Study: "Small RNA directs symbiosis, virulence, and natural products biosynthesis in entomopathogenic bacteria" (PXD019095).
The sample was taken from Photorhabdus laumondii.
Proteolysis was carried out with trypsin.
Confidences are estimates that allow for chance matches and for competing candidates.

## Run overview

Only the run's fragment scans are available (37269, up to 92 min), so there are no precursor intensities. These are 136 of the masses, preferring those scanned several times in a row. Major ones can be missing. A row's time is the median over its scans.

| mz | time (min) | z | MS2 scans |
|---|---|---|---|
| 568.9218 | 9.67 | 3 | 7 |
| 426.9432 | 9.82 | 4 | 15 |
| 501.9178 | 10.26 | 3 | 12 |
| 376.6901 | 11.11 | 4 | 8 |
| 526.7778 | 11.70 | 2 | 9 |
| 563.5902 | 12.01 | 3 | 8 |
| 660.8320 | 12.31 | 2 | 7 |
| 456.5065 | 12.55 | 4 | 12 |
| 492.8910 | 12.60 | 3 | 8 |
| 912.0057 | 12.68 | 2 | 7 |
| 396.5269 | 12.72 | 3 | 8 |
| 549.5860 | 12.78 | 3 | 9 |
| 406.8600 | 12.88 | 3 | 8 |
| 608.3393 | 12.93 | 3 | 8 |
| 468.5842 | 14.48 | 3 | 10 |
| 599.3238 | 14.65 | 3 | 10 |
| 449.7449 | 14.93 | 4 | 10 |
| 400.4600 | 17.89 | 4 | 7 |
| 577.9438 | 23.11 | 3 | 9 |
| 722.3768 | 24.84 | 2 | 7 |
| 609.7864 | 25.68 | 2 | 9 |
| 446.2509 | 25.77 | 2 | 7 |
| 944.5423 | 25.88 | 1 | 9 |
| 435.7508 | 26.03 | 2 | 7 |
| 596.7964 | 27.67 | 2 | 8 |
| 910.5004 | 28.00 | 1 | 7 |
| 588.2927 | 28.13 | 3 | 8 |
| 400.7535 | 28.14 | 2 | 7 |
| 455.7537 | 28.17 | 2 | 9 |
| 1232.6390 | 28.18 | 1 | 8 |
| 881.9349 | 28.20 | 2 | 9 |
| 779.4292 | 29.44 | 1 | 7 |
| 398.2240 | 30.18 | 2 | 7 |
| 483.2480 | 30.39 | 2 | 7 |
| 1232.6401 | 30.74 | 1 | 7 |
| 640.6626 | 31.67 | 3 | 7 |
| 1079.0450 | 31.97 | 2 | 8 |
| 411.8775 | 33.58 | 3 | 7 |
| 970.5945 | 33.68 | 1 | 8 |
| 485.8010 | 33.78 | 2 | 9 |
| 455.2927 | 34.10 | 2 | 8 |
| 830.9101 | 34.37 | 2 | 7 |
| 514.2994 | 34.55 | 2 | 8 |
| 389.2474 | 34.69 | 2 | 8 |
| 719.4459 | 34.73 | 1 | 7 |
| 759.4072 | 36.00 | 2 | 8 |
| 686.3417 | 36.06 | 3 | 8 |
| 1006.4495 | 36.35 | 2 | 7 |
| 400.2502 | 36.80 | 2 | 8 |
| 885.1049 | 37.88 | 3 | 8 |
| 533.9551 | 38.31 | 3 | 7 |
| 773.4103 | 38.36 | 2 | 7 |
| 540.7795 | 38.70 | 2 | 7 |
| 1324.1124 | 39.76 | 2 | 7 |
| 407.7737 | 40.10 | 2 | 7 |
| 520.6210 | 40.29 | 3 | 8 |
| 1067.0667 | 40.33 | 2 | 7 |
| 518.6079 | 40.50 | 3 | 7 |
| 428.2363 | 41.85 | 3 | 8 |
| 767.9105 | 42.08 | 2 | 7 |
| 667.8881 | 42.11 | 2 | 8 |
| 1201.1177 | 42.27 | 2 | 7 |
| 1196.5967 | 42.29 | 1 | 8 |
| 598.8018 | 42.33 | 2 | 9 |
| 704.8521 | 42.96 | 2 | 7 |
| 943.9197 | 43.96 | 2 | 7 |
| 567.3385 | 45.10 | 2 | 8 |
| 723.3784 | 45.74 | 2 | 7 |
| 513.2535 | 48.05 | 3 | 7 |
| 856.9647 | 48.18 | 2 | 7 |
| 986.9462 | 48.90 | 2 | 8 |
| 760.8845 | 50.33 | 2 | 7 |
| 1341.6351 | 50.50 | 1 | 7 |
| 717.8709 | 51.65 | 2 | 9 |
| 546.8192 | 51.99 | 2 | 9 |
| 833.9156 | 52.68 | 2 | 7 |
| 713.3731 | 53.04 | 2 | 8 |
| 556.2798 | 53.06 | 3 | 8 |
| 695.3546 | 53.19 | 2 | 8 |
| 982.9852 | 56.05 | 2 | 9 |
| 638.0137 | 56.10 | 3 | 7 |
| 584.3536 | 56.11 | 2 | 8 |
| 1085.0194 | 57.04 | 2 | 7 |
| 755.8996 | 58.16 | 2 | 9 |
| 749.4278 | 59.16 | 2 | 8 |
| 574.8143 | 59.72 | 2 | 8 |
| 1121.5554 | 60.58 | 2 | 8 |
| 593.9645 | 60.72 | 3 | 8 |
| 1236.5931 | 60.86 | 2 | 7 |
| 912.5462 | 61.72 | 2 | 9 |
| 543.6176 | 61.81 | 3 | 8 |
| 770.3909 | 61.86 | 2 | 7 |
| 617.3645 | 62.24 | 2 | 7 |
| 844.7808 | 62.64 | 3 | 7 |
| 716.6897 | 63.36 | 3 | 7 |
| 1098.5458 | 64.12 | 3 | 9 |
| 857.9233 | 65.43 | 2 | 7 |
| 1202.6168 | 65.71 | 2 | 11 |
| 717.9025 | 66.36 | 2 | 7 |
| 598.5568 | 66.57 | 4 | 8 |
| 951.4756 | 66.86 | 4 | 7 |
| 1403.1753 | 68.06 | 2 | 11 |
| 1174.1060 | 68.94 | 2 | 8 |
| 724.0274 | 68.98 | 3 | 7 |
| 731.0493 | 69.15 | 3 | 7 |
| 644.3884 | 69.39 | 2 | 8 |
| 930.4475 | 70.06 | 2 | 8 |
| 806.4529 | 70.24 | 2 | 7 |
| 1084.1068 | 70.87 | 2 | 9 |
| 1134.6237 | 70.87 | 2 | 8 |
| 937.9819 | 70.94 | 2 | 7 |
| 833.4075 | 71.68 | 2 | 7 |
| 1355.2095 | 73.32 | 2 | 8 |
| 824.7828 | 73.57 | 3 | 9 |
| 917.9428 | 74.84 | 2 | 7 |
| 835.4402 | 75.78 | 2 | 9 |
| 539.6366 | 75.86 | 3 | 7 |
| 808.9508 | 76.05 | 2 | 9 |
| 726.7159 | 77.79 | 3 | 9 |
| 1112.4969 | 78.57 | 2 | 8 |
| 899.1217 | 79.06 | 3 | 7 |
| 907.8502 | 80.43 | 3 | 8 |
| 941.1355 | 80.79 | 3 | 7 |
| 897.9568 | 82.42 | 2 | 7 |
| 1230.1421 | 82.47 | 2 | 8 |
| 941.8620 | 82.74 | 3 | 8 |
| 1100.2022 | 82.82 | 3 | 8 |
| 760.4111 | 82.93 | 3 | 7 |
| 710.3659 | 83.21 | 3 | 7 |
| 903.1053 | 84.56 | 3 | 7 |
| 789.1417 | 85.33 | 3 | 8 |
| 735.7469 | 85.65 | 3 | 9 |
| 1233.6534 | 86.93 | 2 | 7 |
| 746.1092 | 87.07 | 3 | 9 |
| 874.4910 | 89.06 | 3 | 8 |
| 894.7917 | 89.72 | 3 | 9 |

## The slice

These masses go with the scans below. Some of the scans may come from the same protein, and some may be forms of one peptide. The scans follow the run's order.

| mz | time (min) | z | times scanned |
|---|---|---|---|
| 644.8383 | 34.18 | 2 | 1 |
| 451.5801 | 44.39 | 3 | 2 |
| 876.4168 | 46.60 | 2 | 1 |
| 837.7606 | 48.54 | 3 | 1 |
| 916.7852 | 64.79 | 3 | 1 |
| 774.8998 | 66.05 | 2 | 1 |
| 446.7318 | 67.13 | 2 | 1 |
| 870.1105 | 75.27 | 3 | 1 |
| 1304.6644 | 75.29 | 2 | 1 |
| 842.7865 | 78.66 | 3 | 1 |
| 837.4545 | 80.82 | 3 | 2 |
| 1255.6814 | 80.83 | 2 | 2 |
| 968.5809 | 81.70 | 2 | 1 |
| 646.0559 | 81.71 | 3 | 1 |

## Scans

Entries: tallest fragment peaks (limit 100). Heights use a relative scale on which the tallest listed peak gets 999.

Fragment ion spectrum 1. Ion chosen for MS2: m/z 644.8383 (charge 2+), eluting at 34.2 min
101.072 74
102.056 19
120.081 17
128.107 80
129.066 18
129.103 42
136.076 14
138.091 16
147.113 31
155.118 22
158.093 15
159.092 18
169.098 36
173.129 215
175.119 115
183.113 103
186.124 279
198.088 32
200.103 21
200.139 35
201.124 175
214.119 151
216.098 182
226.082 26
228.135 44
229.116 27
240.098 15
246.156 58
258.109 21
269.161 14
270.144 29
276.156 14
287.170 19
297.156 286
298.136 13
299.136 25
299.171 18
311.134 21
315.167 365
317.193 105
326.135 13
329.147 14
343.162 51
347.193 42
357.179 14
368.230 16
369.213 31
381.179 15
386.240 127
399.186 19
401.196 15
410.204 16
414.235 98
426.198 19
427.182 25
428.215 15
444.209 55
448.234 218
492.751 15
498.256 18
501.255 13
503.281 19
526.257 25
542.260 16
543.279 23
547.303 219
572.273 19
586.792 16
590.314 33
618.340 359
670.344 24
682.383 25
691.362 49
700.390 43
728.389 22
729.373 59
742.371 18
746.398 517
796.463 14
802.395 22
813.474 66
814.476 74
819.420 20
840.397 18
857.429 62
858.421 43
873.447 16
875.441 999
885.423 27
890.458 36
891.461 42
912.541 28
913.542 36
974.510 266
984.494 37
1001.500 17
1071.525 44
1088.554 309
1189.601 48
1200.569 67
Fragment matches: {"y1": 175.119, "y2": 246.156, "y3": 317.193, "y4": 448.234, "y5": 547.303, "y6": 618.340, "y7": 746.398, "y8": 875.441, "y9": 974.510, "y10": 1088.554, "y11": 1189.601, "b2": 201.124, "b3": 315.167, "b4": 414.235, "b5": 543.279, "b7": 742.371, "y1-NH3": 158.093, "y7-NH3": 729.373, "y8-H2O": 857.429, "y8-NH3": 858.421, "y10-NH3": 1071.525, "y11-NH3^2+": 586.792, "b2-H2O": 183.113, "b3-H2O": 297.156, "b3-NH3": 298.136, "b5-NH3": 526.257, "a2": 173.129, "a3": 287.170, "a4": 386.240, "internal NV-CO": 186.124, "internal TN-H2O": 198.088, "internal QA": 200.103, "internal NV": 214.119, "internal TN": 216.098, "internal VE": 229.116, "internal EQ-H2O": 240.098, "internal EQ": 258.109, "internal QAV": 299.171, "internal EQA-H2O": 311.134, "internal EQA": 329.147, "internal NVE": 343.162, "internal VEQ": 357.179, "internal VEQA": 428.215, "internal TNVE": 444.209, "immonium Q": 101.072, "immonium E": 102.056}
Match: VTNVEQAVMAAR
Estimated probability: 0.99
Source protein: Pyridoxal kinase PdxY (pdxY, Q7N3W7)
Likely co-fragmented peptide: KLIDETIVQAQTSGVAEK [z=3] - y1 147.113, y2 276.156, y3 347.193, y5 503.281, y6 590.314, y7 691.362, b6 700.390, b7 813.474, y8 819.420, y9 890.458, b8 912.541

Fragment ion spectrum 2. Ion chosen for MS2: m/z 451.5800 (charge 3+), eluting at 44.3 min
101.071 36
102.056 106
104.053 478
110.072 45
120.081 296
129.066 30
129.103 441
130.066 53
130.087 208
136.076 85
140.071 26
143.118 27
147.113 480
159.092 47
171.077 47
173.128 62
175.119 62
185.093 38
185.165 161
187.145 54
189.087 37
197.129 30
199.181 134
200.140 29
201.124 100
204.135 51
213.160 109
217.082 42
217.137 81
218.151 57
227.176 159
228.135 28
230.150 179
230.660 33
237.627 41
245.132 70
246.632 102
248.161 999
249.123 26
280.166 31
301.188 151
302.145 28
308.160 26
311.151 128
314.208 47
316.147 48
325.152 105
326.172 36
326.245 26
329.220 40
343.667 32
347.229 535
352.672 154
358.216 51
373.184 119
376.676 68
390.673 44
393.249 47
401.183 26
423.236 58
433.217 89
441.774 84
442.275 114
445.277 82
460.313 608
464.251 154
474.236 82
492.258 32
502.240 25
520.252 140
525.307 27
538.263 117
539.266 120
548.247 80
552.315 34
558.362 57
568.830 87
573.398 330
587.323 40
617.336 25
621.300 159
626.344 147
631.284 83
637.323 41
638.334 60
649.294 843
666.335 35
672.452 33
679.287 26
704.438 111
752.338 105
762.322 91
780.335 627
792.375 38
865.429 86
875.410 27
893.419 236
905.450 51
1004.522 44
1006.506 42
Fragment matches: {"y1": 147.113, "y2": 248.161, "y3": 347.229, "y4": 460.313, "y4^2+": 230.660, "y5": 573.398, "y6": 704.438, "y9^2+": 568.830, "y10^2+": 626.344, "b2": 217.082, "b3": 373.184, "b4": 520.252, "b5": 649.294, "b5^2+": 325.152, "b6": 780.335, "b6^2+": 390.673, "b7": 893.419, "b8": 1006.506, "y1-H2O": 129.103, "y1-NH3": 130.087, "y2-H2O": 230.150, "y3-H2O": 329.220, "y10-H2O^2+": 617.336, "b4-H2O": 502.240, "b5-H2O": 631.284, "b5-H2O^2+": 316.147, "b6-H2O": 762.322, "b7-H2O": 875.410, "a2": 189.087, "a4": 492.258, "a5": 621.300, "a6": 752.338, "a7": 865.429, "internal VT-CO": 173.128, "internal LV-CO": 185.165, "internal LL-CO": 199.181, "internal VT": 201.124, "internal LV": 213.160, "internal ML-CO": 217.137, "internal LL": 227.176, "internal ML": 245.132, "internal LVT": 314.208, "internal LLV": 326.245, "internal MLL": 358.216, "internal RFE": 433.217, "internal DRFE": 548.247, "immonium E": 102.056, "immonium M": 104.053, "immonium F": 120.081}
Match: TDRFEMLLVTK
Estimated probability: 0.99
Source protein: Pyridoxal kinase PdxY (pdxY, Q7N3W7)

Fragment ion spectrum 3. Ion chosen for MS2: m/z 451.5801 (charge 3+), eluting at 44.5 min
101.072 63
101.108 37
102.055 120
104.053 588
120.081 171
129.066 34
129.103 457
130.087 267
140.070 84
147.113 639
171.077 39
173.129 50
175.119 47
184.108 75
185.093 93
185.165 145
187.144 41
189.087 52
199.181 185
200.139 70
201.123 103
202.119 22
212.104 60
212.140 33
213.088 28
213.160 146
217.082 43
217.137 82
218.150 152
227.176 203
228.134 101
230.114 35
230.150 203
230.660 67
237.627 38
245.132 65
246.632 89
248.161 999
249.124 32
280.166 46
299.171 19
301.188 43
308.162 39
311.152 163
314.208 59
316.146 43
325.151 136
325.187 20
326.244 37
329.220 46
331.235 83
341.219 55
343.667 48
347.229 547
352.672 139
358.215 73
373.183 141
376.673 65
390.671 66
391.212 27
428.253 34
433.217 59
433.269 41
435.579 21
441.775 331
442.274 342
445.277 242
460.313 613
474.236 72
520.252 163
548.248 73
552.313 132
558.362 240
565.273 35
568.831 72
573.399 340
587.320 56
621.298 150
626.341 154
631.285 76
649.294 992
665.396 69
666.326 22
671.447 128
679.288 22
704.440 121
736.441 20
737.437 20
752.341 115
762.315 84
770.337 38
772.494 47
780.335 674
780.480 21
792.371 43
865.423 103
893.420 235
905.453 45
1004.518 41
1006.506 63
Same precursor as scan 2 and at about the same time. Shared peaks include that scan's y2, y3, y4, y4^2+, y5, y6, y9^2+ and y10^2+.
Fragment matches: {"y1": 147.113, "y2": 248.161, "y3": 347.229, "y4": 460.313, "y4^2+": 230.660, "y5": 573.399, "y6": 704.440, "y9^2+": 568.831, "y10^2+": 626.341, "b2": 217.082, "b3": 373.183, "b4": 520.252, "b5": 649.294, "b5^2+": 325.151, "b6": 780.335, "b6^2+": 390.671, "b7": 893.420, "b8": 1006.506, "y1-H2O": 129.103, "y1-NH3": 130.087, "y2-H2O": 230.150, "y3-H2O": 329.220, "b5-H2O": 631.285, "b5-H2O^2+": 316.146, "a2": 189.087, "a5": 621.298, "a6": 752.341, "a7": 865.423, "internal VT-CO": 173.129, "internal LV-CO": 185.165, "internal LL-CO": 199.181, "internal VT": 201.123, "internal LV": 213.160, "internal ML-CO": 217.137, "internal LL": 227.176, "internal ML": 245.132, "internal LVT": 314.208, "internal LLV": 326.244, "internal MLL": 358.215, "internal RFE": 433.217, "internal DRFE": 548.248, "immonium K": 101.108, "immonium E": 102.055, "immonium M": 104.053, "immonium F": 120.081}
Match: TDRFEMLLVTK
Estimated probability: 0.99
Source protein: Pyridoxal kinase PdxY (pdxY, Q7N3W7)

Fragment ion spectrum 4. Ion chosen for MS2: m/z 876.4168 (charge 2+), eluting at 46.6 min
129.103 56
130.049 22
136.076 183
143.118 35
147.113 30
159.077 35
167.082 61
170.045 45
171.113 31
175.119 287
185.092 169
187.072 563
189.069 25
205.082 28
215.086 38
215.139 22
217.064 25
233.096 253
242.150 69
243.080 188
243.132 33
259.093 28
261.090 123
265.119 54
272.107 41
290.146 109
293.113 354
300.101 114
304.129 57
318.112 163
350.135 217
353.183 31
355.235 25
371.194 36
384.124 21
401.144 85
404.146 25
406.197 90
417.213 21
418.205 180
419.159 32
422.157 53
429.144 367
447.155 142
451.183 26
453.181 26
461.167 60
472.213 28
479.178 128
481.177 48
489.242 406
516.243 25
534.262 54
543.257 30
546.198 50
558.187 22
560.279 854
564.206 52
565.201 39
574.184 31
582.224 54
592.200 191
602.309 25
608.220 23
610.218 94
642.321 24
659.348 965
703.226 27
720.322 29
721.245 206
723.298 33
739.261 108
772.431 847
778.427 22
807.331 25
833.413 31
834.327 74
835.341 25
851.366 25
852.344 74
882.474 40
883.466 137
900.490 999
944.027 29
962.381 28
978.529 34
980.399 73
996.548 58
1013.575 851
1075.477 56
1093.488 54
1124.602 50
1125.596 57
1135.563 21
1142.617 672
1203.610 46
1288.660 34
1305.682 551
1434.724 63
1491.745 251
Fragment matches: {"y1": 175.119, "y2": 290.146, "y3": 418.205, "y4": 489.242, "y5": 560.279, "y6": 659.348, "y7": 772.431, "y8": 900.490, "y9": 1013.575, "y10": 1142.617, "y11": 1305.682, "y12": 1434.724, "y13": 1491.745, "b2": 261.090, "b3": 318.112, "b4": 447.155, "b5": 610.218, "b6": 739.261, "b7": 852.344, "b8": 980.399, "b9": 1093.488, "y4-NH3": 472.213, "y5-NH3": 543.257, "y6-NH3": 642.321, "y8-H2O": 882.474, "y8-NH3": 883.466, "y9-NH3": 996.548, "y10-H2O": 1124.602, "y10-NH3": 1125.596, "y11-NH3": 1288.660, "b2-H2O": 243.080, "b3-H2O": 300.101, "b4-H2O": 429.144, "b6-H2O": 721.245, "b7-H2O": 834.327, "b9-H2O": 1075.477, "a2": 233.096, "a4": 419.159, "a5": 582.224, "internal VA-CO": 143.118, "internal GE-CO": 159.077, "internal VA": 171.113, "internal GE": 187.072, "internal MG": 189.069, "internal EL-CO": 215.139, "internal LQ": 242.150, "internal EL": 243.132, "internal EY-CO": 265.119, "internal EY": 293.113, "internal GEY": 350.135, "internal ELQ-H2O": 353.183, "internal LQI": 355.235, "internal ELQ": 371.194, "internal EYE-H2O": 404.146, "internal YEL": 406.197, "internal EYE": 422.157, "internal GEYE": 479.178, "internal MGEY": 481.177, "internal YELQ": 534.262, "immonium Y": 136.076, "b7-H2O iso1": 835.341}
Match: EMGEYELQIVAAQDR
Estimated probability: 0.99
Source protein: Pyridoxal kinase PdxY (pdxY, Q7N3W7)

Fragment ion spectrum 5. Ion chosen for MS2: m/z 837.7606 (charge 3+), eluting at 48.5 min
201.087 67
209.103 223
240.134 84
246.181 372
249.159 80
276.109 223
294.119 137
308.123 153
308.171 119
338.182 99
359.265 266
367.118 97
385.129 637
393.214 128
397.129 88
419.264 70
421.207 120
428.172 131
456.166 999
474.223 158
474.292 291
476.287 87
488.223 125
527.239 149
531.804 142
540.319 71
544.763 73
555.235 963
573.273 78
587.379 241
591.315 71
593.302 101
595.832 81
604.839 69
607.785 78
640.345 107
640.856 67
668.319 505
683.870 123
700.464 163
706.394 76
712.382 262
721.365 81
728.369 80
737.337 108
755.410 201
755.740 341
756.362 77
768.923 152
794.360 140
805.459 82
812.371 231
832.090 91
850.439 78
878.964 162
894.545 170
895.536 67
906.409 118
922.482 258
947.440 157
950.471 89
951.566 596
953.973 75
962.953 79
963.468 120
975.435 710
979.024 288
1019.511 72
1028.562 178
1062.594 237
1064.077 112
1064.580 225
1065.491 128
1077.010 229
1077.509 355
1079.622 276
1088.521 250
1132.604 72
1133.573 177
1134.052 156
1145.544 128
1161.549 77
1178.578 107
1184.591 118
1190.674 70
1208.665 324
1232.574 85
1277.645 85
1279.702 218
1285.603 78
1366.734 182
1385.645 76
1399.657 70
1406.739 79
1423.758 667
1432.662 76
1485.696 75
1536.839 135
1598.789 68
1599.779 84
Fragment matches: {"y2": 246.181, "y3": 359.265, "y4": 474.292, "y5": 587.379, "y6": 700.464, "y7^2+": 419.264, "y8": 894.545, "y9": 951.566, "y9^2+": 476.287, "y10": 1079.622, "y10^2+": 540.319, "y11": 1208.665, "y11^2+": 604.839, "y12": 1279.702, "y13": 1366.734, "y13^2+": 683.870, "y14": 1423.758, "y14^2+": 712.382, "y15": 1536.839, "y15^2+": 768.923, "y17^2+": 878.964, "y18^2+": 922.482, "y19^2+": 979.024, "y20^2+": 1028.562, "y21^2+": 1064.077, "y22^2+": 1132.604, "y22^3+": 755.410, "b3": 385.129, "b4": 456.166, "b5": 555.235, "b6": 668.319, "b8": 812.371, "b9": 975.435, "b9^2+": 488.223, "b10": 1088.521, "b10^2+": 544.763, "b11": 1145.544, "b11^2+": 573.273, "b12": 1232.574, "b14": 1432.662, "b18^2+": 906.409, "b19^2+": 962.953, "b21^2+": 1077.010, "y10-NH3": 1062.594, "y10-NH3^2+": 531.804, "y11-H2O^2+": 595.832, "y14-NH3": 1406.739, "b3-H2O": 367.118, "b7-H2O": 737.337, "b8-H2O": 794.360, "b12-H2O^2+": 607.785, "b13-H2O": 1285.603, "a4": 428.172, "a5": 527.239, "a9": 947.440, "precursor-NH3^3+": 832.090, "internal AE": 201.087, "internal HA": 209.103, "internal SGY": 308.123, "internal HAV": 308.171, "internal LSGY": 421.207, "y22^3+ iso1": 755.740, "y8 iso1": 895.536, "b19^2+ iso1": 963.468, "y21^2+ iso1": 1064.580, "b21^2+ iso1": 1077.509}
Match: SC[Carbamidomethyl]HAVLSGYIGSAEQGGHIIDIVK
Estimated probability: 0.99
Source protein: Pyridoxal kinase PdxY (pdxY, Q7N3W7)

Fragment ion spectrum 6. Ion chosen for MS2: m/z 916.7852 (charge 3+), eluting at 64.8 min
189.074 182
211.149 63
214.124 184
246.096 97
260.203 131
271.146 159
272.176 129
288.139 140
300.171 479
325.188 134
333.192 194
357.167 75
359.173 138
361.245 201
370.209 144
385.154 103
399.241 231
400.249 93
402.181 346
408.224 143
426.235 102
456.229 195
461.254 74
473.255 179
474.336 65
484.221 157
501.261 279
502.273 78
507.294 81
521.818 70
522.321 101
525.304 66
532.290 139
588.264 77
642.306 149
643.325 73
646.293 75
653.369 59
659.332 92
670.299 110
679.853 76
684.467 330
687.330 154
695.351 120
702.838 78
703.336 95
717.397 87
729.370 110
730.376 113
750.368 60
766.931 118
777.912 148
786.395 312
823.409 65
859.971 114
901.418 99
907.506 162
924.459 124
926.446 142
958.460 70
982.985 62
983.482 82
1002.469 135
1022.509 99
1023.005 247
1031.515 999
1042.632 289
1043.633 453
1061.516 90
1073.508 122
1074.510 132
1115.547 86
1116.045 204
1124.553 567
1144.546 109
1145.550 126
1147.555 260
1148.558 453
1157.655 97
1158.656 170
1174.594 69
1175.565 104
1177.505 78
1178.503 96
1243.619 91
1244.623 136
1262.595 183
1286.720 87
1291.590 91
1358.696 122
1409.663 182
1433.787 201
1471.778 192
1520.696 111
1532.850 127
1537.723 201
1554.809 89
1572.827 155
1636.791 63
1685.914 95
Fragment matches: {"y2": 333.192, "y3": 461.254, "y4": 532.290, "y5": 695.351, "y6": 823.409, "y7": 924.459, "y8": 1061.516, "y9": 1175.565, "y10": 1262.595, "y11": 1409.663, "y12": 1537.723, "y13": 1636.791, "y15^2+": 926.446, "y16^2+": 982.985, "y17^2+": 1031.515, "y18^2+": 1124.553, "b3": 288.139, "b4": 402.181, "b6": 687.330, "b20^2+": 1144.546, "y12-NH3": 1520.696, "y17-H2O^2+": 1022.509, "y17-NH3^2+": 1023.005, "y18-H2O^2+": 1115.547, "y18-NH3^2+": 1116.045, "b4-NH3": 385.154, "b5-NH3": 484.221, "b6-NH3": 670.299, "a6": 659.332, "internal GVN": 271.146, "internal PLN": 325.188, "internal GVNV": 370.209, "internal PLNT": 426.235, "internal PLNTV": 525.304, "internal PLNTVQ": 653.369, "y16^2+ iso1": 983.482}
Match: MGVNVWPLNTVQFSNHTQYAQWK
Estimated probability: 0.99
Source protein: Pyridoxal kinase PdxY (pdxY, Q7N3W7)
Likely co-fragmented peptide: NMITGAAQM[Oxidation]DGAILVVAATDGPMPQTR [z=3] - b2 246.096, b3 359.173, y6 729.370, y7 786.395, y8 901.418, y9 1002.469, y10 1073.508, b12 1177.505, y12 1243.619

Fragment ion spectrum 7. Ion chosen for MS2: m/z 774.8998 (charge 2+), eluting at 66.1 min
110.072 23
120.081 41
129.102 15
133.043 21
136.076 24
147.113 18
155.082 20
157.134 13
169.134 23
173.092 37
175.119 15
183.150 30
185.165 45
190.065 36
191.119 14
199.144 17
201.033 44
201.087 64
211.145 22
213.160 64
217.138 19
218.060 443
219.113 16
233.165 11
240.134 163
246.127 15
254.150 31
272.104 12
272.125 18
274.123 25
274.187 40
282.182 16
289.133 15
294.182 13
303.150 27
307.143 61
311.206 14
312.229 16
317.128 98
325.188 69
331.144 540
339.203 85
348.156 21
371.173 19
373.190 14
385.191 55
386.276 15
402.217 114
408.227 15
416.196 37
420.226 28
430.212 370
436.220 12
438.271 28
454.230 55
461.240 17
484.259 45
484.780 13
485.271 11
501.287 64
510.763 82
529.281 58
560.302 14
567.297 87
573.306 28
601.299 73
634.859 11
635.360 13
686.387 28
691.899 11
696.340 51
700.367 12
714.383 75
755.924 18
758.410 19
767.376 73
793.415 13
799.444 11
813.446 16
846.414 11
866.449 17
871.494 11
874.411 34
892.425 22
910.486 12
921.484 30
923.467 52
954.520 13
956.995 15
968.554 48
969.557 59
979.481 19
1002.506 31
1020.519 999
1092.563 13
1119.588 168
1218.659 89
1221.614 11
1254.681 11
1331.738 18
Fragment matches: {"y1": 147.113, "y2": 307.143, "y3": 420.226, "y4": 567.297, "y5": 696.340, "y6": 767.376, "y7": 866.449, "y8": 923.467, "y9": 1020.519, "y9^2+": 510.763, "y10": 1119.588, "y10^2+": 560.302, "y11": 1218.659, "y12": 1331.738, "b2": 218.060, "b3": 331.144, "b4": 430.212, "b5": 529.281, "y1-H2O": 129.102, "y2-H2O": 289.133, "y3-H2O": 402.217, "y9-H2O": 1002.506, "a2": 190.065, "a3": 303.150, "a5": 501.287, "internal PG": 155.082, "internal AE-CO": 173.092, "internal IV-CO": 185.165, "internal VV": 199.144, "internal AE": 201.087, "internal IV": 213.160, "internal C[Carbamidomethyl]I-CO": 246.127, "internal VPG": 254.150, "internal C[Carbamidomethyl]I": 274.123, "internal IVV": 312.229, "internal PGVA": 325.188, "internal AEF": 348.156, "internal C[Carbamidomethyl]IV": 373.190, "internal PGVAE": 454.230, "internal AEFL": 461.240, "internal PGVAEF": 601.299, "immonium F": 120.081, "immonium C(cam)": 133.043}
Match: GC[Carbamidomethyl]IVVPGVAEFLC[Carbamidomethyl]K
Estimated probability: 0.99
Source protein: Pyridoxal kinase PdxY (pdxY, Q7N3W7)

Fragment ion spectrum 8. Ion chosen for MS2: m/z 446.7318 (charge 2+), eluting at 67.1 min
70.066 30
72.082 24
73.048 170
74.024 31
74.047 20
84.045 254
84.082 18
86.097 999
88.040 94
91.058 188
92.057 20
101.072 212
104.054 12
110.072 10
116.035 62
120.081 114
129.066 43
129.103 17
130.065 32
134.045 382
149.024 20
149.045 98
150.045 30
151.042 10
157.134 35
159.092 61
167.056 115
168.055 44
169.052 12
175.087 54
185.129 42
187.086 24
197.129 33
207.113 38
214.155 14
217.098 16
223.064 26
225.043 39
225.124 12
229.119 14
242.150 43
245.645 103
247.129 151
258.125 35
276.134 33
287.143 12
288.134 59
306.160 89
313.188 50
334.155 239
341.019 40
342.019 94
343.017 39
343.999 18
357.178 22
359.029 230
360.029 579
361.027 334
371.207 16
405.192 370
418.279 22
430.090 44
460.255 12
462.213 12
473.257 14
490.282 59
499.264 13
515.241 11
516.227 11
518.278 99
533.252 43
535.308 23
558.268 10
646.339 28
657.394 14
Fragment matches: {"y1": 134.045, "y2": 247.129, "b2": 334.155, "b3": 405.192, "b4": 518.278, "b5": 646.339, "y1-H2O": 116.035, "y2-H2O": 229.119, "y3-H2O": 357.178, "a2": 306.160, "a4": 490.282, "internal AI-CO": 157.134, "internal AI": 185.129, "internal IQ-CO": 214.155, "internal IQ": 242.150, "internal WA": 258.125, "internal AIQ": 313.188, "internal WAI": 371.207, "internal WAIQ": 499.264, "immonium Q-NH3": 84.045, "immonium L/I": 86.097, "immonium D": 88.040, "immonium Q": 101.072, "immonium F": 120.081, "immonium W": 159.092}
Match: FWAIQLD
Estimated probability: 0.90
Source protein: Pyridoxal kinase PdxY (pdxY, Q7N3W7)

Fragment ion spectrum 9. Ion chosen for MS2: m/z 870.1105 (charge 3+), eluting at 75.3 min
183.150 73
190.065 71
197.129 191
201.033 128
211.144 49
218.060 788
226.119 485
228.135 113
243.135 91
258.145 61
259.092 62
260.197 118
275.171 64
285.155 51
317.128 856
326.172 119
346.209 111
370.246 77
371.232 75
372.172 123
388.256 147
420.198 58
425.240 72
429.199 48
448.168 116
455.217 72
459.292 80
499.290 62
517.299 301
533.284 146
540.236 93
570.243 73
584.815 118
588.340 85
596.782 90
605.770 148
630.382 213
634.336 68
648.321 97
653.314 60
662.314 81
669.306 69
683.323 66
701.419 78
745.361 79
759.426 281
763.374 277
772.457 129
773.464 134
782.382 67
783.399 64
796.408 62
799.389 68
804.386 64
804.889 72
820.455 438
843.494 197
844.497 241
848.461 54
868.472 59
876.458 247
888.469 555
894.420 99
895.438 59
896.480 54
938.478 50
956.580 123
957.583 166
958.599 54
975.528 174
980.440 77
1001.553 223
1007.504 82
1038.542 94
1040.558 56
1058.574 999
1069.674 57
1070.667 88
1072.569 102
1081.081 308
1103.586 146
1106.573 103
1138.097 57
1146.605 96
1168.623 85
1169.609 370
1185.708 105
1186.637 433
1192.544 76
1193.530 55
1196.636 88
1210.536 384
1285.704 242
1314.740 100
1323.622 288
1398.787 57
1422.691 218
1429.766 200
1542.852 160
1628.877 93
Fragment matches: {"y2": 260.197, "y3": 388.256, "y4": 517.299, "y5": 630.382, "y6": 759.426, "y7": 888.469, "y8": 1001.553, "y9": 1058.574, "y10": 1186.637, "y11": 1285.704, "y12": 1398.787, "y14": 1628.877, "y19^2+": 1081.081, "y20^2+": 1146.605, "b2": 218.060, "b3": 317.128, "b4": 448.168, "b9": 980.440, "b11": 1210.536, "b11^2+": 605.770, "b12": 1323.622, "b12^2+": 662.314, "b13": 1422.691, "b15^2+": 804.386, "y3-H2O": 370.246, "y3-NH3": 371.232, "y4-H2O": 499.290, "y9-H2O": 1040.558, "y10-H2O": 1168.623, "y10-NH3": 1169.609, "y10-H2O^2+": 584.815, "y19-NH3^2+": 1072.569, "y20-NH3^2+": 1138.097, "b12-H2O^2+": 653.314, "a2": 190.065, "internal VQ": 228.135, "internal EI": 243.135, "internal EE": 259.092, "internal VQG": 285.155, "internal IEE": 372.172, "internal PANH": 420.198, "internal GIEE": 429.199, "internal PANHL": 533.284, "internal PANHLT": 634.336, "b15^2+ iso1": 804.889}
Match: GC[Carbamidomethyl]VMPANHLTEIVQGIEEIEQLK
Estimated probability: 0.99
Source protein: Pyridoxal kinase PdxY (pdxY, Q7N3W7)
Likely co-fragmented peptide: VPLDEDLLAAIELAQK [z=2] - b2 197.129, y2 275.171, y3 346.209, b4 425.240, y4 459.292, y5 588.340, b6 669.306, y6 701.419, y7 772.457, y8 843.494, y9 956.580, y10 1069.674

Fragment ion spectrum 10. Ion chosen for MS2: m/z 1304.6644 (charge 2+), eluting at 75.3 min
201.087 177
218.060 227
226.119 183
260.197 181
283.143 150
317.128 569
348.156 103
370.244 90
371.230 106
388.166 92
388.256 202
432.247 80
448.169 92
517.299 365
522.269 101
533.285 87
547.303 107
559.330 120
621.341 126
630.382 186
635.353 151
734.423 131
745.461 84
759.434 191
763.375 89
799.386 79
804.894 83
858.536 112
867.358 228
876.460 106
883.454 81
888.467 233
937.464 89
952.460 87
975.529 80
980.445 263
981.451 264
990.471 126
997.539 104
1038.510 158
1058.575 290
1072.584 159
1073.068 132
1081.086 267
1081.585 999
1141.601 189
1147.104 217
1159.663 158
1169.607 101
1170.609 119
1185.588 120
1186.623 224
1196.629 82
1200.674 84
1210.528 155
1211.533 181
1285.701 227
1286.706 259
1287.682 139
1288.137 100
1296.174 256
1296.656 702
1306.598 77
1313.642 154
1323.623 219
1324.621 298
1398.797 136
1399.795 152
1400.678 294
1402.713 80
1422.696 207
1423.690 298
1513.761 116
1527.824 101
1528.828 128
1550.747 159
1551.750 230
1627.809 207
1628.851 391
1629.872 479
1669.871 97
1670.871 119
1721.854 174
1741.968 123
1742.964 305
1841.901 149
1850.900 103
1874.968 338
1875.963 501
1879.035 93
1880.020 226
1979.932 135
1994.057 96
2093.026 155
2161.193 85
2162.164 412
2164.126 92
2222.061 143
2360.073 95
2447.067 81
The same neutral mass as scan 9, at another charge and at about the same time. The peaks in common include that scan's y5, y6, y7, y9, y10, y11, y12 and y19^2+.
Fragment matches: {"y2": 260.197, "y3": 388.256, "y4": 517.299, "y5": 630.382, "y6": 759.434, "y7": 888.467, "y9": 1058.575, "y10": 1186.623, "y11": 1285.701, "y12": 1398.797, "y13": 1527.824, "y15": 1741.968, "y16": 1879.035, "y19^2+": 1081.086, "b2": 218.060, "b3": 317.128, "b4": 448.169, "b8": 867.358, "b9": 980.445, "b11": 1210.528, "b12": 1323.623, "b13": 1422.696, "b14": 1550.747, "y3-H2O": 370.244, "y3-NH3": 371.230, "y10-NH3": 1169.607, "b12-NH3": 1306.598, "b18-NH3^2+": 981.451, "a9": 952.460, "internal PAN": 283.143, "internal PANHL": 533.285, "y10-NH3 iso1": 1170.609, "b11 iso1": 1211.533, "y11 iso1": 1286.706, "b12 iso1": 1324.621, "y12 iso1": 1399.795, "b13 iso1": 1423.690, "y13 iso1": 1528.828, "b14 iso1": 1551.750}
Match: GC[Carbamidomethyl]VMPANHLTEIVQGIEEIEQLK
Estimated probability: 0.99
Source protein: Pyridoxal kinase PdxY (pdxY, Q7N3W7)

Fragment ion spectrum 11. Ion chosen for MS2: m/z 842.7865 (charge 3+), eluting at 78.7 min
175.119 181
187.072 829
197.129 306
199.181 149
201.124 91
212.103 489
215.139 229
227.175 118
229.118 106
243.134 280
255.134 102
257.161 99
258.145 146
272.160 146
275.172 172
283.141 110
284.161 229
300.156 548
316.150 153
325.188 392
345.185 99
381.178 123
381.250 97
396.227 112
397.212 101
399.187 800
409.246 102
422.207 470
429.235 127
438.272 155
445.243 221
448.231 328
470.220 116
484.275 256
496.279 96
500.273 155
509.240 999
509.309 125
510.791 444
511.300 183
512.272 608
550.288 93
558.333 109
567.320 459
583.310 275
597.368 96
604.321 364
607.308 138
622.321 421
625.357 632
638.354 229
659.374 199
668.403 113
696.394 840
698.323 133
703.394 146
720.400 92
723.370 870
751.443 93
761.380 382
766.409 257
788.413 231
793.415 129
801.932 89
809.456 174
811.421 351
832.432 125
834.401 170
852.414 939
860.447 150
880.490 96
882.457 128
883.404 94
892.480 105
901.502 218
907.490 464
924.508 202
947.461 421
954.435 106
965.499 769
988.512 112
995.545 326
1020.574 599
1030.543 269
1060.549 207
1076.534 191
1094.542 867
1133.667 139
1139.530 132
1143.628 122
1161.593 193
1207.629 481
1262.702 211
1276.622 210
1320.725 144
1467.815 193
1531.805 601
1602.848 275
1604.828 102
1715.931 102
Fragment matches: {"y2": 275.172, "y3": 422.207, "y4": 509.240, "y5": 622.321, "y6": 723.370, "y7": 852.414, "y8": 965.499, "y9": 1094.542, "y10": 1207.629, "y10^2+": 604.321, "y11": 1320.725, "y13": 1531.805, "y13^2+": 766.409, "y14": 1602.848, "y14^2+": 801.932, "y15": 1715.931, "b2": 187.072, "b3": 300.156, "b4": 397.212, "b5": 496.279, "b6": 583.310, "b8": 811.421, "b9": 924.508, "b10": 995.545, "y2-H2O": 257.161, "y2-NH3": 258.145, "y4-CH4SO": 445.243, "y5-CH4SO": 558.333, "y6-CH4SO": 659.374, "y7-CH4SO": 788.413, "y7-H2O": 834.401, "y8-CH4SO": 901.502, "y9-CH4SO": 1030.543, "y9-H2O": 1076.534, "y10-CH4SO": 1143.628, "y13-CH4SO": 1467.815, "b8-H2O": 793.415, "a3": 272.160, "internal PV": 197.129, "internal II-CO": 199.181, "internal LS": 201.124, "internal PN": 212.103, "internal TL": 215.139, "internal II": 227.175, "internal DI": 229.118, "internal LE": 243.134, "internal APN": 283.141, "internal PVS": 284.161, "internal SDI": 316.150, "internal PNL": 325.188, "internal ALPV": 381.250, "internal IAPN": 396.227, "internal PVSD": 399.187, "internal SDII": 429.235, "internal PNLL": 438.272, "internal PVSDI": 512.272, "internal PNLLE": 567.320, "internal PVSDII": 625.357}
Match: DALPVSDIIAPNLLELETLSM[Oxidation]QK
Estimated probability: 0.99
Source protein: Pyridoxal kinase PdxY (pdxY, Q7N3W7)

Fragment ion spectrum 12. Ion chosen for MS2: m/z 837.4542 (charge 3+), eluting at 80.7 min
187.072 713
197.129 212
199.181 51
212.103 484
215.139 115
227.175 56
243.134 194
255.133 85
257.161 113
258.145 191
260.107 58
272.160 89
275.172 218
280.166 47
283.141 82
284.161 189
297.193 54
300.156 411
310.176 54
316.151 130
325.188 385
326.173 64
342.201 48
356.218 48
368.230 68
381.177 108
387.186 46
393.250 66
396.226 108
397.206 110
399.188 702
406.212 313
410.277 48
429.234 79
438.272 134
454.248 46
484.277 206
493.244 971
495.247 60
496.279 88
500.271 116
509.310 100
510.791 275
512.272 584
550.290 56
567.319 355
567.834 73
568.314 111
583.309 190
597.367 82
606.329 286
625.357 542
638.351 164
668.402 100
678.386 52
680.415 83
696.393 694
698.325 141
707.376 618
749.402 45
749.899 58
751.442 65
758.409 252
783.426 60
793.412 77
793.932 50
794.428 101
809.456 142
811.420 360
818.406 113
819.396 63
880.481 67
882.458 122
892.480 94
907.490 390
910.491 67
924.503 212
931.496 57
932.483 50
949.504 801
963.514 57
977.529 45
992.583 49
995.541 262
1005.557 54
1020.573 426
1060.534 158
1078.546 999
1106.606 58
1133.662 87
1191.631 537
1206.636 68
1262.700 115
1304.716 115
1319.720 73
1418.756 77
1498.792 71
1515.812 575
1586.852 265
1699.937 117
Against scan 11, this peptide measures about 16.00 Da lighter. Shared peaks include that scan's b3, b4, b5, b6, b8, b9, b10 and y2. Shifted by that mass: scan 11's y3 to 406.212, y4 to 493.244, y5 to 606.329, y6 to 707.376, y8 to 949.504.
Fragment matches: {"y2": 275.172, "y3": 406.212, "y4": 493.244, "y5": 606.329, "y6": 707.376, "y8": 949.504, "y9": 1078.546, "y10": 1191.631, "y11": 1304.716, "y12": 1418.756, "y13": 1515.812, "y13^2+": 758.409, "y14": 1586.852, "y14^2+": 793.932, "y15": 1699.937, "b2": 187.072, "b3": 300.156, "b4": 397.206, "b5": 496.279, "b6": 583.309, "b8": 811.420, "b9": 924.503, "b10": 995.541, "b12": 1206.636, "b13": 1319.720, "y2-H2O": 257.161, "y2-NH3": 258.145, "y7-H2O": 818.406, "y7-NH3": 819.396, "y8-H2O": 931.496, "y8-NH3": 932.483, "y9-H2O": 1060.534, "y13-NH3": 1498.792, "y13-H2O^2+": 749.402, "y13-NH3^2+": 749.899, "b8-H2O": 793.412, "b10-H2O": 977.529, "a3": 272.160, "a8": 783.426, "internal PV": 197.129, "internal II-CO": 199.181, "internal PN": 212.103, "internal TL": 215.139, "internal II": 227.175, "internal LE": 243.134, "internal MQ": 260.107, "internal APN": 283.141, "internal PVS": 284.161, "internal SDI": 316.151, "internal PNL": 325.188, "internal DII": 342.201, "internal LLE": 356.218, "internal IAPN": 396.226, "internal PVSD": 399.188, "internal SDII": 429.234, "internal PNLL": 438.272, "internal PVSDI": 512.272, "internal PNLLE": 567.319, "internal PVSDII": 625.357, "internal PNLLE iso1": 568.314}
Match: DALPVSDIIAPNLLELETLSMQK
Estimated probability: 0.99
Source protein: Pyridoxal kinase PdxY (pdxY, Q7N3W7)

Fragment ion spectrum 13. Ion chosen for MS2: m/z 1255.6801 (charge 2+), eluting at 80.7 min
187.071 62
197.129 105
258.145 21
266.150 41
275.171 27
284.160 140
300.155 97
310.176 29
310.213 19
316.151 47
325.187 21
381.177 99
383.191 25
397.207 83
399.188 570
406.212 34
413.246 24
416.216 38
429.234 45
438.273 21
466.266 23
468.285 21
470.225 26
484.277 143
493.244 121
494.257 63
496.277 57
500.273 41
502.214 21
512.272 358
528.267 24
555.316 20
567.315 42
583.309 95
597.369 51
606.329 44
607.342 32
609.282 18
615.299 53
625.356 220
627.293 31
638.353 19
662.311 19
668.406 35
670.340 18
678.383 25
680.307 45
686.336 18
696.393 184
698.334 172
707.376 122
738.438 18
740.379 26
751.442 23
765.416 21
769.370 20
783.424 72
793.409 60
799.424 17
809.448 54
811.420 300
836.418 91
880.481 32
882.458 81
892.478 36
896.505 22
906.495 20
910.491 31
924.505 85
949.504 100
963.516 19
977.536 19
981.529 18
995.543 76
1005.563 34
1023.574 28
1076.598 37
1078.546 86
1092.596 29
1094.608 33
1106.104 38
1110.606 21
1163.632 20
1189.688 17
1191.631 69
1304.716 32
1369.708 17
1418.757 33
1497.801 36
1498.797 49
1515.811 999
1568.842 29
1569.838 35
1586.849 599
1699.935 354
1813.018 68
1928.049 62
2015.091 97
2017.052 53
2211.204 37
The same neutral mass as scan 12, in a different charge state and at about the same time. The peaks in common include that scan's y8, y9, y10, y11, y12, y13, y14 and y15.
Fragment matches: {"y2": 275.171, "y3": 406.212, "y4": 493.244, "y5": 606.329, "y6": 707.376, "y7": 836.418, "y8": 949.504, "y9": 1078.546, "y10": 1191.631, "y11": 1304.716, "y12": 1418.757, "y13": 1515.811, "y14": 1586.849, "y15": 1699.935, "y16": 1813.018, "y17": 1928.049, "y18": 2015.091, "y20": 2211.204, "y20^2+": 1106.104, "b2": 187.071, "b3": 300.155, "b4": 397.207, "b5": 496.277, "b6": 583.309, "b7": 698.334, "b8": 811.420, "b9": 924.505, "b10": 995.543, "b11": 1092.596, "y2-NH3": 258.145, "y13-H2O": 1497.801, "y13-NH3": 1498.797, "y14-H2O": 1568.842, "b8-H2O": 793.409, "b9-H2O": 906.495, "b10-H2O": 977.536, "a5": 468.285, "a6": 555.316, "a7": 670.340, "a8": 783.424, "a9": 896.505, "internal PV": 197.129, "internal PVS-H2O": 266.150, "internal PVS": 284.160, "internal LPV": 310.213, "internal SDI": 316.151, "internal PNL": 325.187, "internal PVSD": 399.188, "internal DIIA": 413.246, "internal SDII": 429.234, "internal PNLL": 438.273, "internal PVSDI": 512.272, "internal PNLLE": 567.315, "internal PVSDII": 625.356, "y5 iso1": 607.342, "y14-H2O iso1": 1569.838}
Match: DALPVSDIIAPNLLELETLSMQK
Estimated probability: 0.99
Source protein: Pyridoxal kinase PdxY (pdxY, Q7N3W7)

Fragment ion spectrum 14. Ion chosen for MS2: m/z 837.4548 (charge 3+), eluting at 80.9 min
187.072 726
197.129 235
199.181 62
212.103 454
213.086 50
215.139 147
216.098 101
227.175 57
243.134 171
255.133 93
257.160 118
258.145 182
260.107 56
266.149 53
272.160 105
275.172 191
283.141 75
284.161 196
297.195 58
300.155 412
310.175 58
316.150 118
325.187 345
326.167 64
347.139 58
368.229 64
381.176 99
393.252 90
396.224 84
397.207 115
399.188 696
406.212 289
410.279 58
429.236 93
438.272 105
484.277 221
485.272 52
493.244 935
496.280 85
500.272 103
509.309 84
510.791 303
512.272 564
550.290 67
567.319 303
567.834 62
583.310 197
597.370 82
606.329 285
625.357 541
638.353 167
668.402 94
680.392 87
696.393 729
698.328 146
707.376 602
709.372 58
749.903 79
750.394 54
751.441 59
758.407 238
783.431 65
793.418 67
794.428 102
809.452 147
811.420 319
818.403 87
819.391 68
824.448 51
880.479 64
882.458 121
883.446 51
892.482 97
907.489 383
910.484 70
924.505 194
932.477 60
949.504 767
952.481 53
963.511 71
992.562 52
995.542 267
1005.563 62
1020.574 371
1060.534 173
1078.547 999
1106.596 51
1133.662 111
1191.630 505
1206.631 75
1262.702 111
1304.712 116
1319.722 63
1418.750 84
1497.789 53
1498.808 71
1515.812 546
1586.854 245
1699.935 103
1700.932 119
The same precursor as scan 12 and at about the same time. The peaks in common include that scan's y9, y10, y11, y12, y13, y13^2+, y14 and y15.
Fragment matches: {"y2": 275.172, "y3": 406.212, "y4": 493.244, "y5": 606.329, "y6": 707.376, "y8": 949.504, "y9": 1078.547, "y10": 1191.630, "y11": 1304.712, "y12": 1418.750, "y13": 1515.812, "y13^2+": 758.407, "y14": 1586.854, "y15": 1699.935, "b2": 187.072, "b3": 300.155, "b4": 397.207, "b5": 496.280, "b6": 583.310, "b8": 811.420, "b9": 924.505, "b10": 995.542, "b12": 1206.631, "b13": 1319.722, "y2-H2O": 257.160, "y2-NH3": 258.145, "y7-H2O": 818.403, "y7-NH3": 819.391, "y8-NH3": 932.477, "y9-H2O": 1060.534, "y13-H2O": 1497.789, "a3": 272.160, "a8": 783.431, "internal PV": 197.129, "internal II-CO": 199.181, "internal PN": 212.103, "internal TL": 215.139, "internal II": 227.175, "internal LE": 243.134, "internal MQ": 260.107, "internal PVS-H2O": 266.149, "internal APN": 283.141, "internal PVS": 284.161, "internal SDI": 316.150, "internal PNL": 325.187, "internal SMQ": 347.139, "internal IAPN": 396.224, "internal PVSD": 399.188, "internal SDII": 429.236, "internal PNLL": 438.272, "internal PVSDI": 512.272, "internal PNLLE": 567.319, "internal PVSDII": 625.357, "internal PNLLEL": 680.392, "y13-H2O iso1": 1498.808, "y15 iso1": 1700.932}
Match: DALPVSDIIAPNLLELETLSMQK
Estimated probability: 0.99
Source protein: Pyridoxal kinase PdxY (pdxY, Q7N3W7)

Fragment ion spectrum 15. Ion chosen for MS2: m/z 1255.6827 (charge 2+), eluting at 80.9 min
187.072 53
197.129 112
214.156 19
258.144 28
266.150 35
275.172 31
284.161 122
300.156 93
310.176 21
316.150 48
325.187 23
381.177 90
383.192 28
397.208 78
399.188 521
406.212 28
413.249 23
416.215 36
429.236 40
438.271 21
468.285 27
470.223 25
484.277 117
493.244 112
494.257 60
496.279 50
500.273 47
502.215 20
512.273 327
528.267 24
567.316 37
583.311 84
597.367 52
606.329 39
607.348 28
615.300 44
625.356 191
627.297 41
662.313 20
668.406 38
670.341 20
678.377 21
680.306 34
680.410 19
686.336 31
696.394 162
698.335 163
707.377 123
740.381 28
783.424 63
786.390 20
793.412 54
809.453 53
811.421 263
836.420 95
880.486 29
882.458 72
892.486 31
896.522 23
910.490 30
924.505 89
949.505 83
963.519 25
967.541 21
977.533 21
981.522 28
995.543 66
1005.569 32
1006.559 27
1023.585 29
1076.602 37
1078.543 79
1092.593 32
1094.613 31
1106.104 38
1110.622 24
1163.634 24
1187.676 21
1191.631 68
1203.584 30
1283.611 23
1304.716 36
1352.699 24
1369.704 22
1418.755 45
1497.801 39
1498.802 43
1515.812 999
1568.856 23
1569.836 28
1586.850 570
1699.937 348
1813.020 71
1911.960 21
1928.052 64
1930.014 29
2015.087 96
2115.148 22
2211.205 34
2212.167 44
Same precursor as scan 13 and at about the same time. Recurring here: scan 13's y13, y14, y15, y16, y17, y18, y20 and y20^2+.
Fragment matches: {"y2": 275.172, "y3": 406.212, "y4": 493.244, "y5": 606.329, "y6": 707.377, "y7": 836.420, "y8": 949.505, "y9": 1078.543, "y10": 1191.631, "y11": 1304.716, "y12": 1418.755, "y13": 1515.812, "y14": 1586.850, "y15": 1699.937, "y16": 1813.020, "y17": 1928.052, "y18": 2015.087, "y20": 2211.205, "y20^2+": 1106.104, "b2": 187.072, "b3": 300.156, "b4": 397.208, "b5": 496.279, "b6": 583.311, "b7": 698.335, "b8": 811.421, "b9": 924.505, "b10": 995.543, "b11": 1092.593, "y2-NH3": 258.144, "y13-H2O": 1497.801, "y14-NH3": 1569.836, "b8-H2O": 793.412, "b10-H2O": 977.533, "a5": 468.285, "a7": 670.341, "a8": 783.424, "a9": 896.522, "a10": 967.541, "internal PV": 197.129, "internal PVS-H2O": 266.150, "internal PVS": 284.161, "internal SDI": 316.150, "internal PNL": 325.187, "internal PVSD": 399.188, "internal SDII": 429.236, "internal PNLL": 438.271, "internal PVSDI": 512.273, "internal PNLLE": 567.316, "internal PVSDII": 625.356, "y4 iso1": 494.257, "y13-H2O iso1": 1498.802}
Match: DALPVSDIIAPNLLELETLSMQK
Estimated probability: 0.90
Source protein: Pyridoxal kinase PdxY (pdxY, Q7N3W7)

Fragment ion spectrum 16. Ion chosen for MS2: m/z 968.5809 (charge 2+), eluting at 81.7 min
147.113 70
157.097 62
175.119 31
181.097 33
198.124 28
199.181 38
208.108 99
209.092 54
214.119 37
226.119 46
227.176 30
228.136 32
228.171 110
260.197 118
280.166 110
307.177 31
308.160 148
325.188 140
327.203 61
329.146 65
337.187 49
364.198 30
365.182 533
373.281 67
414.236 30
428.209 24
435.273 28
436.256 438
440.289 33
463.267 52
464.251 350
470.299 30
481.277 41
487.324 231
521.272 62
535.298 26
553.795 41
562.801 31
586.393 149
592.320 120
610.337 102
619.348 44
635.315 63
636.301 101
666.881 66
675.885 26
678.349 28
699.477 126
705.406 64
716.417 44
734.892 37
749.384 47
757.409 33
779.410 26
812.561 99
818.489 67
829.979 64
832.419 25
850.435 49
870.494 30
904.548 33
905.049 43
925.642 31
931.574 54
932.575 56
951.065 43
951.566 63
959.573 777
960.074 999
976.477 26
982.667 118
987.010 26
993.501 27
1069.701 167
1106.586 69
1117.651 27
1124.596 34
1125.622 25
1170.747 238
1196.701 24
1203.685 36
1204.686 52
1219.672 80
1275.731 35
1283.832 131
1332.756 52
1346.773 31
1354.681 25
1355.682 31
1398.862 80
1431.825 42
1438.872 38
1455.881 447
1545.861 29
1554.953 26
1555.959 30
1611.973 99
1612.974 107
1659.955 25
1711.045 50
Fragment matches: {"y1": 147.113, "y2": 260.197, "y3": 373.281, "y4": 487.324, "y5": 586.393, "y6": 699.477, "y7": 812.561, "y8": 925.642, "y9": 982.667, "y10": 1069.701, "y11": 1170.747, "y12": 1283.832, "y13": 1398.862, "y14": 1455.881, "y15": 1554.953, "y16": 1611.973, "y17": 1711.045, "y18^2+": 904.548, "b2": 226.119, "b3": 325.188, "b5": 481.277, "b12": 1124.596, "y4-NH3": 470.299, "b2-H2O": 208.108, "b2-NH3": 209.092, "b3-H2O": 307.177, "b3-NH3": 308.160, "b4-H2O": 364.198, "b4-NH3": 365.182, "b5-H2O": 463.267, "b5-NH3": 464.251, "b6-NH3": 521.272, "b7-H2O": 635.315, "b7-NH3": 636.301, "b8-NH3": 749.384, "b9-NH3": 850.435, "b11-H2O": 993.501, "b12-H2O": 1106.586, "b13-H2O": 1219.672, "b14-H2O": 1332.756, "b15-H2O": 1431.825, "b16-H2O": 1545.861, "a2": 198.124, "precursor-H2O^2+": 959.573, "precursor-NH3^2+": 960.074, "internal VG": 157.097, "internal VN": 214.119, "internal NL": 228.136, "internal LVN": 327.203, "internal GVGD": 329.146, "internal LLVN": 440.289, "y18^2+ iso1": 905.049, "y15 iso1": 1555.959, "y16 iso1": 1612.974}
Match: QPVGVGDLTSGLLLVNLLK
Estimated probability: 0.99
Source protein: Pyridoxal kinase PdxY (pdxY, Q7N3W7)
Likely co-fragmented peptide: IIGSGVGGITETDATLAAASNAIILGFNVR [z=3] - y1 175.119, b2 227.176, y4 535.298, y5 592.320, y6 705.406, y7 818.489, y8 931.574, y11 1203.685

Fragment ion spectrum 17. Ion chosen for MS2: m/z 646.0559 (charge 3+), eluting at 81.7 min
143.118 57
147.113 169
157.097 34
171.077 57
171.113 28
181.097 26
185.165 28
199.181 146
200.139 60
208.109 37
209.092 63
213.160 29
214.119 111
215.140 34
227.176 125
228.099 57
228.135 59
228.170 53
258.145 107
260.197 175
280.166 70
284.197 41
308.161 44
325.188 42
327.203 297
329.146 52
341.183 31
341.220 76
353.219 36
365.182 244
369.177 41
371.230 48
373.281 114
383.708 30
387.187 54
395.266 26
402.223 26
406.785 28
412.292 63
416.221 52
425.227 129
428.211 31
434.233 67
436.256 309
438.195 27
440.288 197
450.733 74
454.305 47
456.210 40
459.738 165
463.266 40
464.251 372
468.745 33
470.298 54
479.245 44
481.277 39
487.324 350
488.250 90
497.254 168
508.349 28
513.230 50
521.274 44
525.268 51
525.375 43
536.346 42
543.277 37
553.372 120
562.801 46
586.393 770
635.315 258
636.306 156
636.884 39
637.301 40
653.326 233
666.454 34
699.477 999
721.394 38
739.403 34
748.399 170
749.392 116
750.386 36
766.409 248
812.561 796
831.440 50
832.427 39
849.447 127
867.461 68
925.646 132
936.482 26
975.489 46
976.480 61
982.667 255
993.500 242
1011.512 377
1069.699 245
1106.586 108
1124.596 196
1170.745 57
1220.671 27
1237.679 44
Same neutral mass as scan 16, at another charge and at about the same time. Shared peaks include that scan's y4, y5, y6, y7, y8, y9, y10 and y11.
Fragment matches: {"y1": 147.113, "y2": 260.197, "y3": 373.281, "y4": 487.324, "y5": 586.393, "y6": 699.477, "y7": 812.561, "y7^2+": 406.785, "y8": 925.646, "y9": 982.667, "y10": 1069.699, "y11": 1170.745, "b3": 325.188, "b5": 481.277, "b7": 653.326, "b8": 766.409, "b9": 867.461, "b11": 1011.512, "b12": 1124.596, "b13": 1237.679, "y4-NH3": 470.298, "b2-H2O": 208.109, "b2-NH3": 209.092, "b3-NH3": 308.161, "b4-NH3": 365.182, "b5-H2O": 463.266, "b5-NH3": 464.251, "b6-NH3": 521.274, "b7-H2O": 635.315, "b8-H2O": 748.399, "b9-H2O": 849.447, "b10-H2O": 936.482, "b11-H2O": 993.500, "b12-H2O": 1106.586, "internal GL-CO": 143.118, "internal VG": 157.097, "internal GL": 171.113, "internal LV-CO": 185.165, "internal LL-CO": 199.181, "internal NL-CO": 200.139, "internal LV": 213.160, "internal VN": 214.119, "internal LT": 215.140, "internal LL": 227.176, "internal NL": 228.135, "internal SGL": 258.145, "internal GLL": 284.197, "internal LVN": 327.203, "internal GVGD": 329.146, "internal NLL": 341.220, "internal PVGV": 353.219, "internal SGLL": 371.230, "internal GDLT": 387.187, "internal LLVN": 440.288, "internal PVGVGD": 525.268, "b8-H2O iso1": 749.392, "b8-H2O iso2": 750.386}
Match: QPVGVGDLTSGLLLVNLLK
Estimated probability: 0.99
Source protein: Pyridoxal kinase PdxY (pdxY, Q7N3W7)

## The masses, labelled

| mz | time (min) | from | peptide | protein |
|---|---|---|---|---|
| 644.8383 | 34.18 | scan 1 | VTNVEQAVMAAR | pdxY |
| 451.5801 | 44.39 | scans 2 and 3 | TDRFEMLLVTK | pdxY |
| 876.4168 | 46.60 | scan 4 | EMGEYELQIVAAQDR | pdxY |
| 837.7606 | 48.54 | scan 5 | SC[Carbamidomethyl]HAVLSGYIGSAEQGGHIIDIVK | pdxY |
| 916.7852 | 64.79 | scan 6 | MGVNVWPLNTVQFSNHTQYAQWK | pdxY |
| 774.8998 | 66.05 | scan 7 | GC[Carbamidomethyl]IVVPGVAEFLC[Carbamidomethyl]K | pdxY |
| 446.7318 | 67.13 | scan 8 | FWAIQLD | pdxY |
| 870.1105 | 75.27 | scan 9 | GC[Carbamidomethyl]VMPANHLTEIVQGIEEIEQLK | pdxY |
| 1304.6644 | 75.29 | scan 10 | GC[Carbamidomethyl]VMPANHLTEIVQGIEEIEQLK | pdxY |
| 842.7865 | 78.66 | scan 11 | DALPVSDIIAPNLLELETLSM[Oxidation]QK | pdxY |
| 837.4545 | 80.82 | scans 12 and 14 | DALPVSDIIAPNLLELETLSMQK | pdxY |
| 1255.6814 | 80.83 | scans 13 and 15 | DALPVSDIIAPNLLELETLSMQK | pdxY |
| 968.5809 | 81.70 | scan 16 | QPVGVGDLTSGLLLVNLLK | pdxY |
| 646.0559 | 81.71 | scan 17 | QPVGVGDLTSGLLLVNLLK | pdxY |

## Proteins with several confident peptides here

- Scans 1, 2, 3, 4, 5, 6, 7, 8, 9, 10, 11, 12, 13, 14, 15, 16 and 17: 10 peptides of Pyridoxal kinase PdxY (pdxY, Q7N3W7). These scans cover residues 28-97, 120-168, 190-200, 217-235, 259-273 and 281-287 of its 287 residues.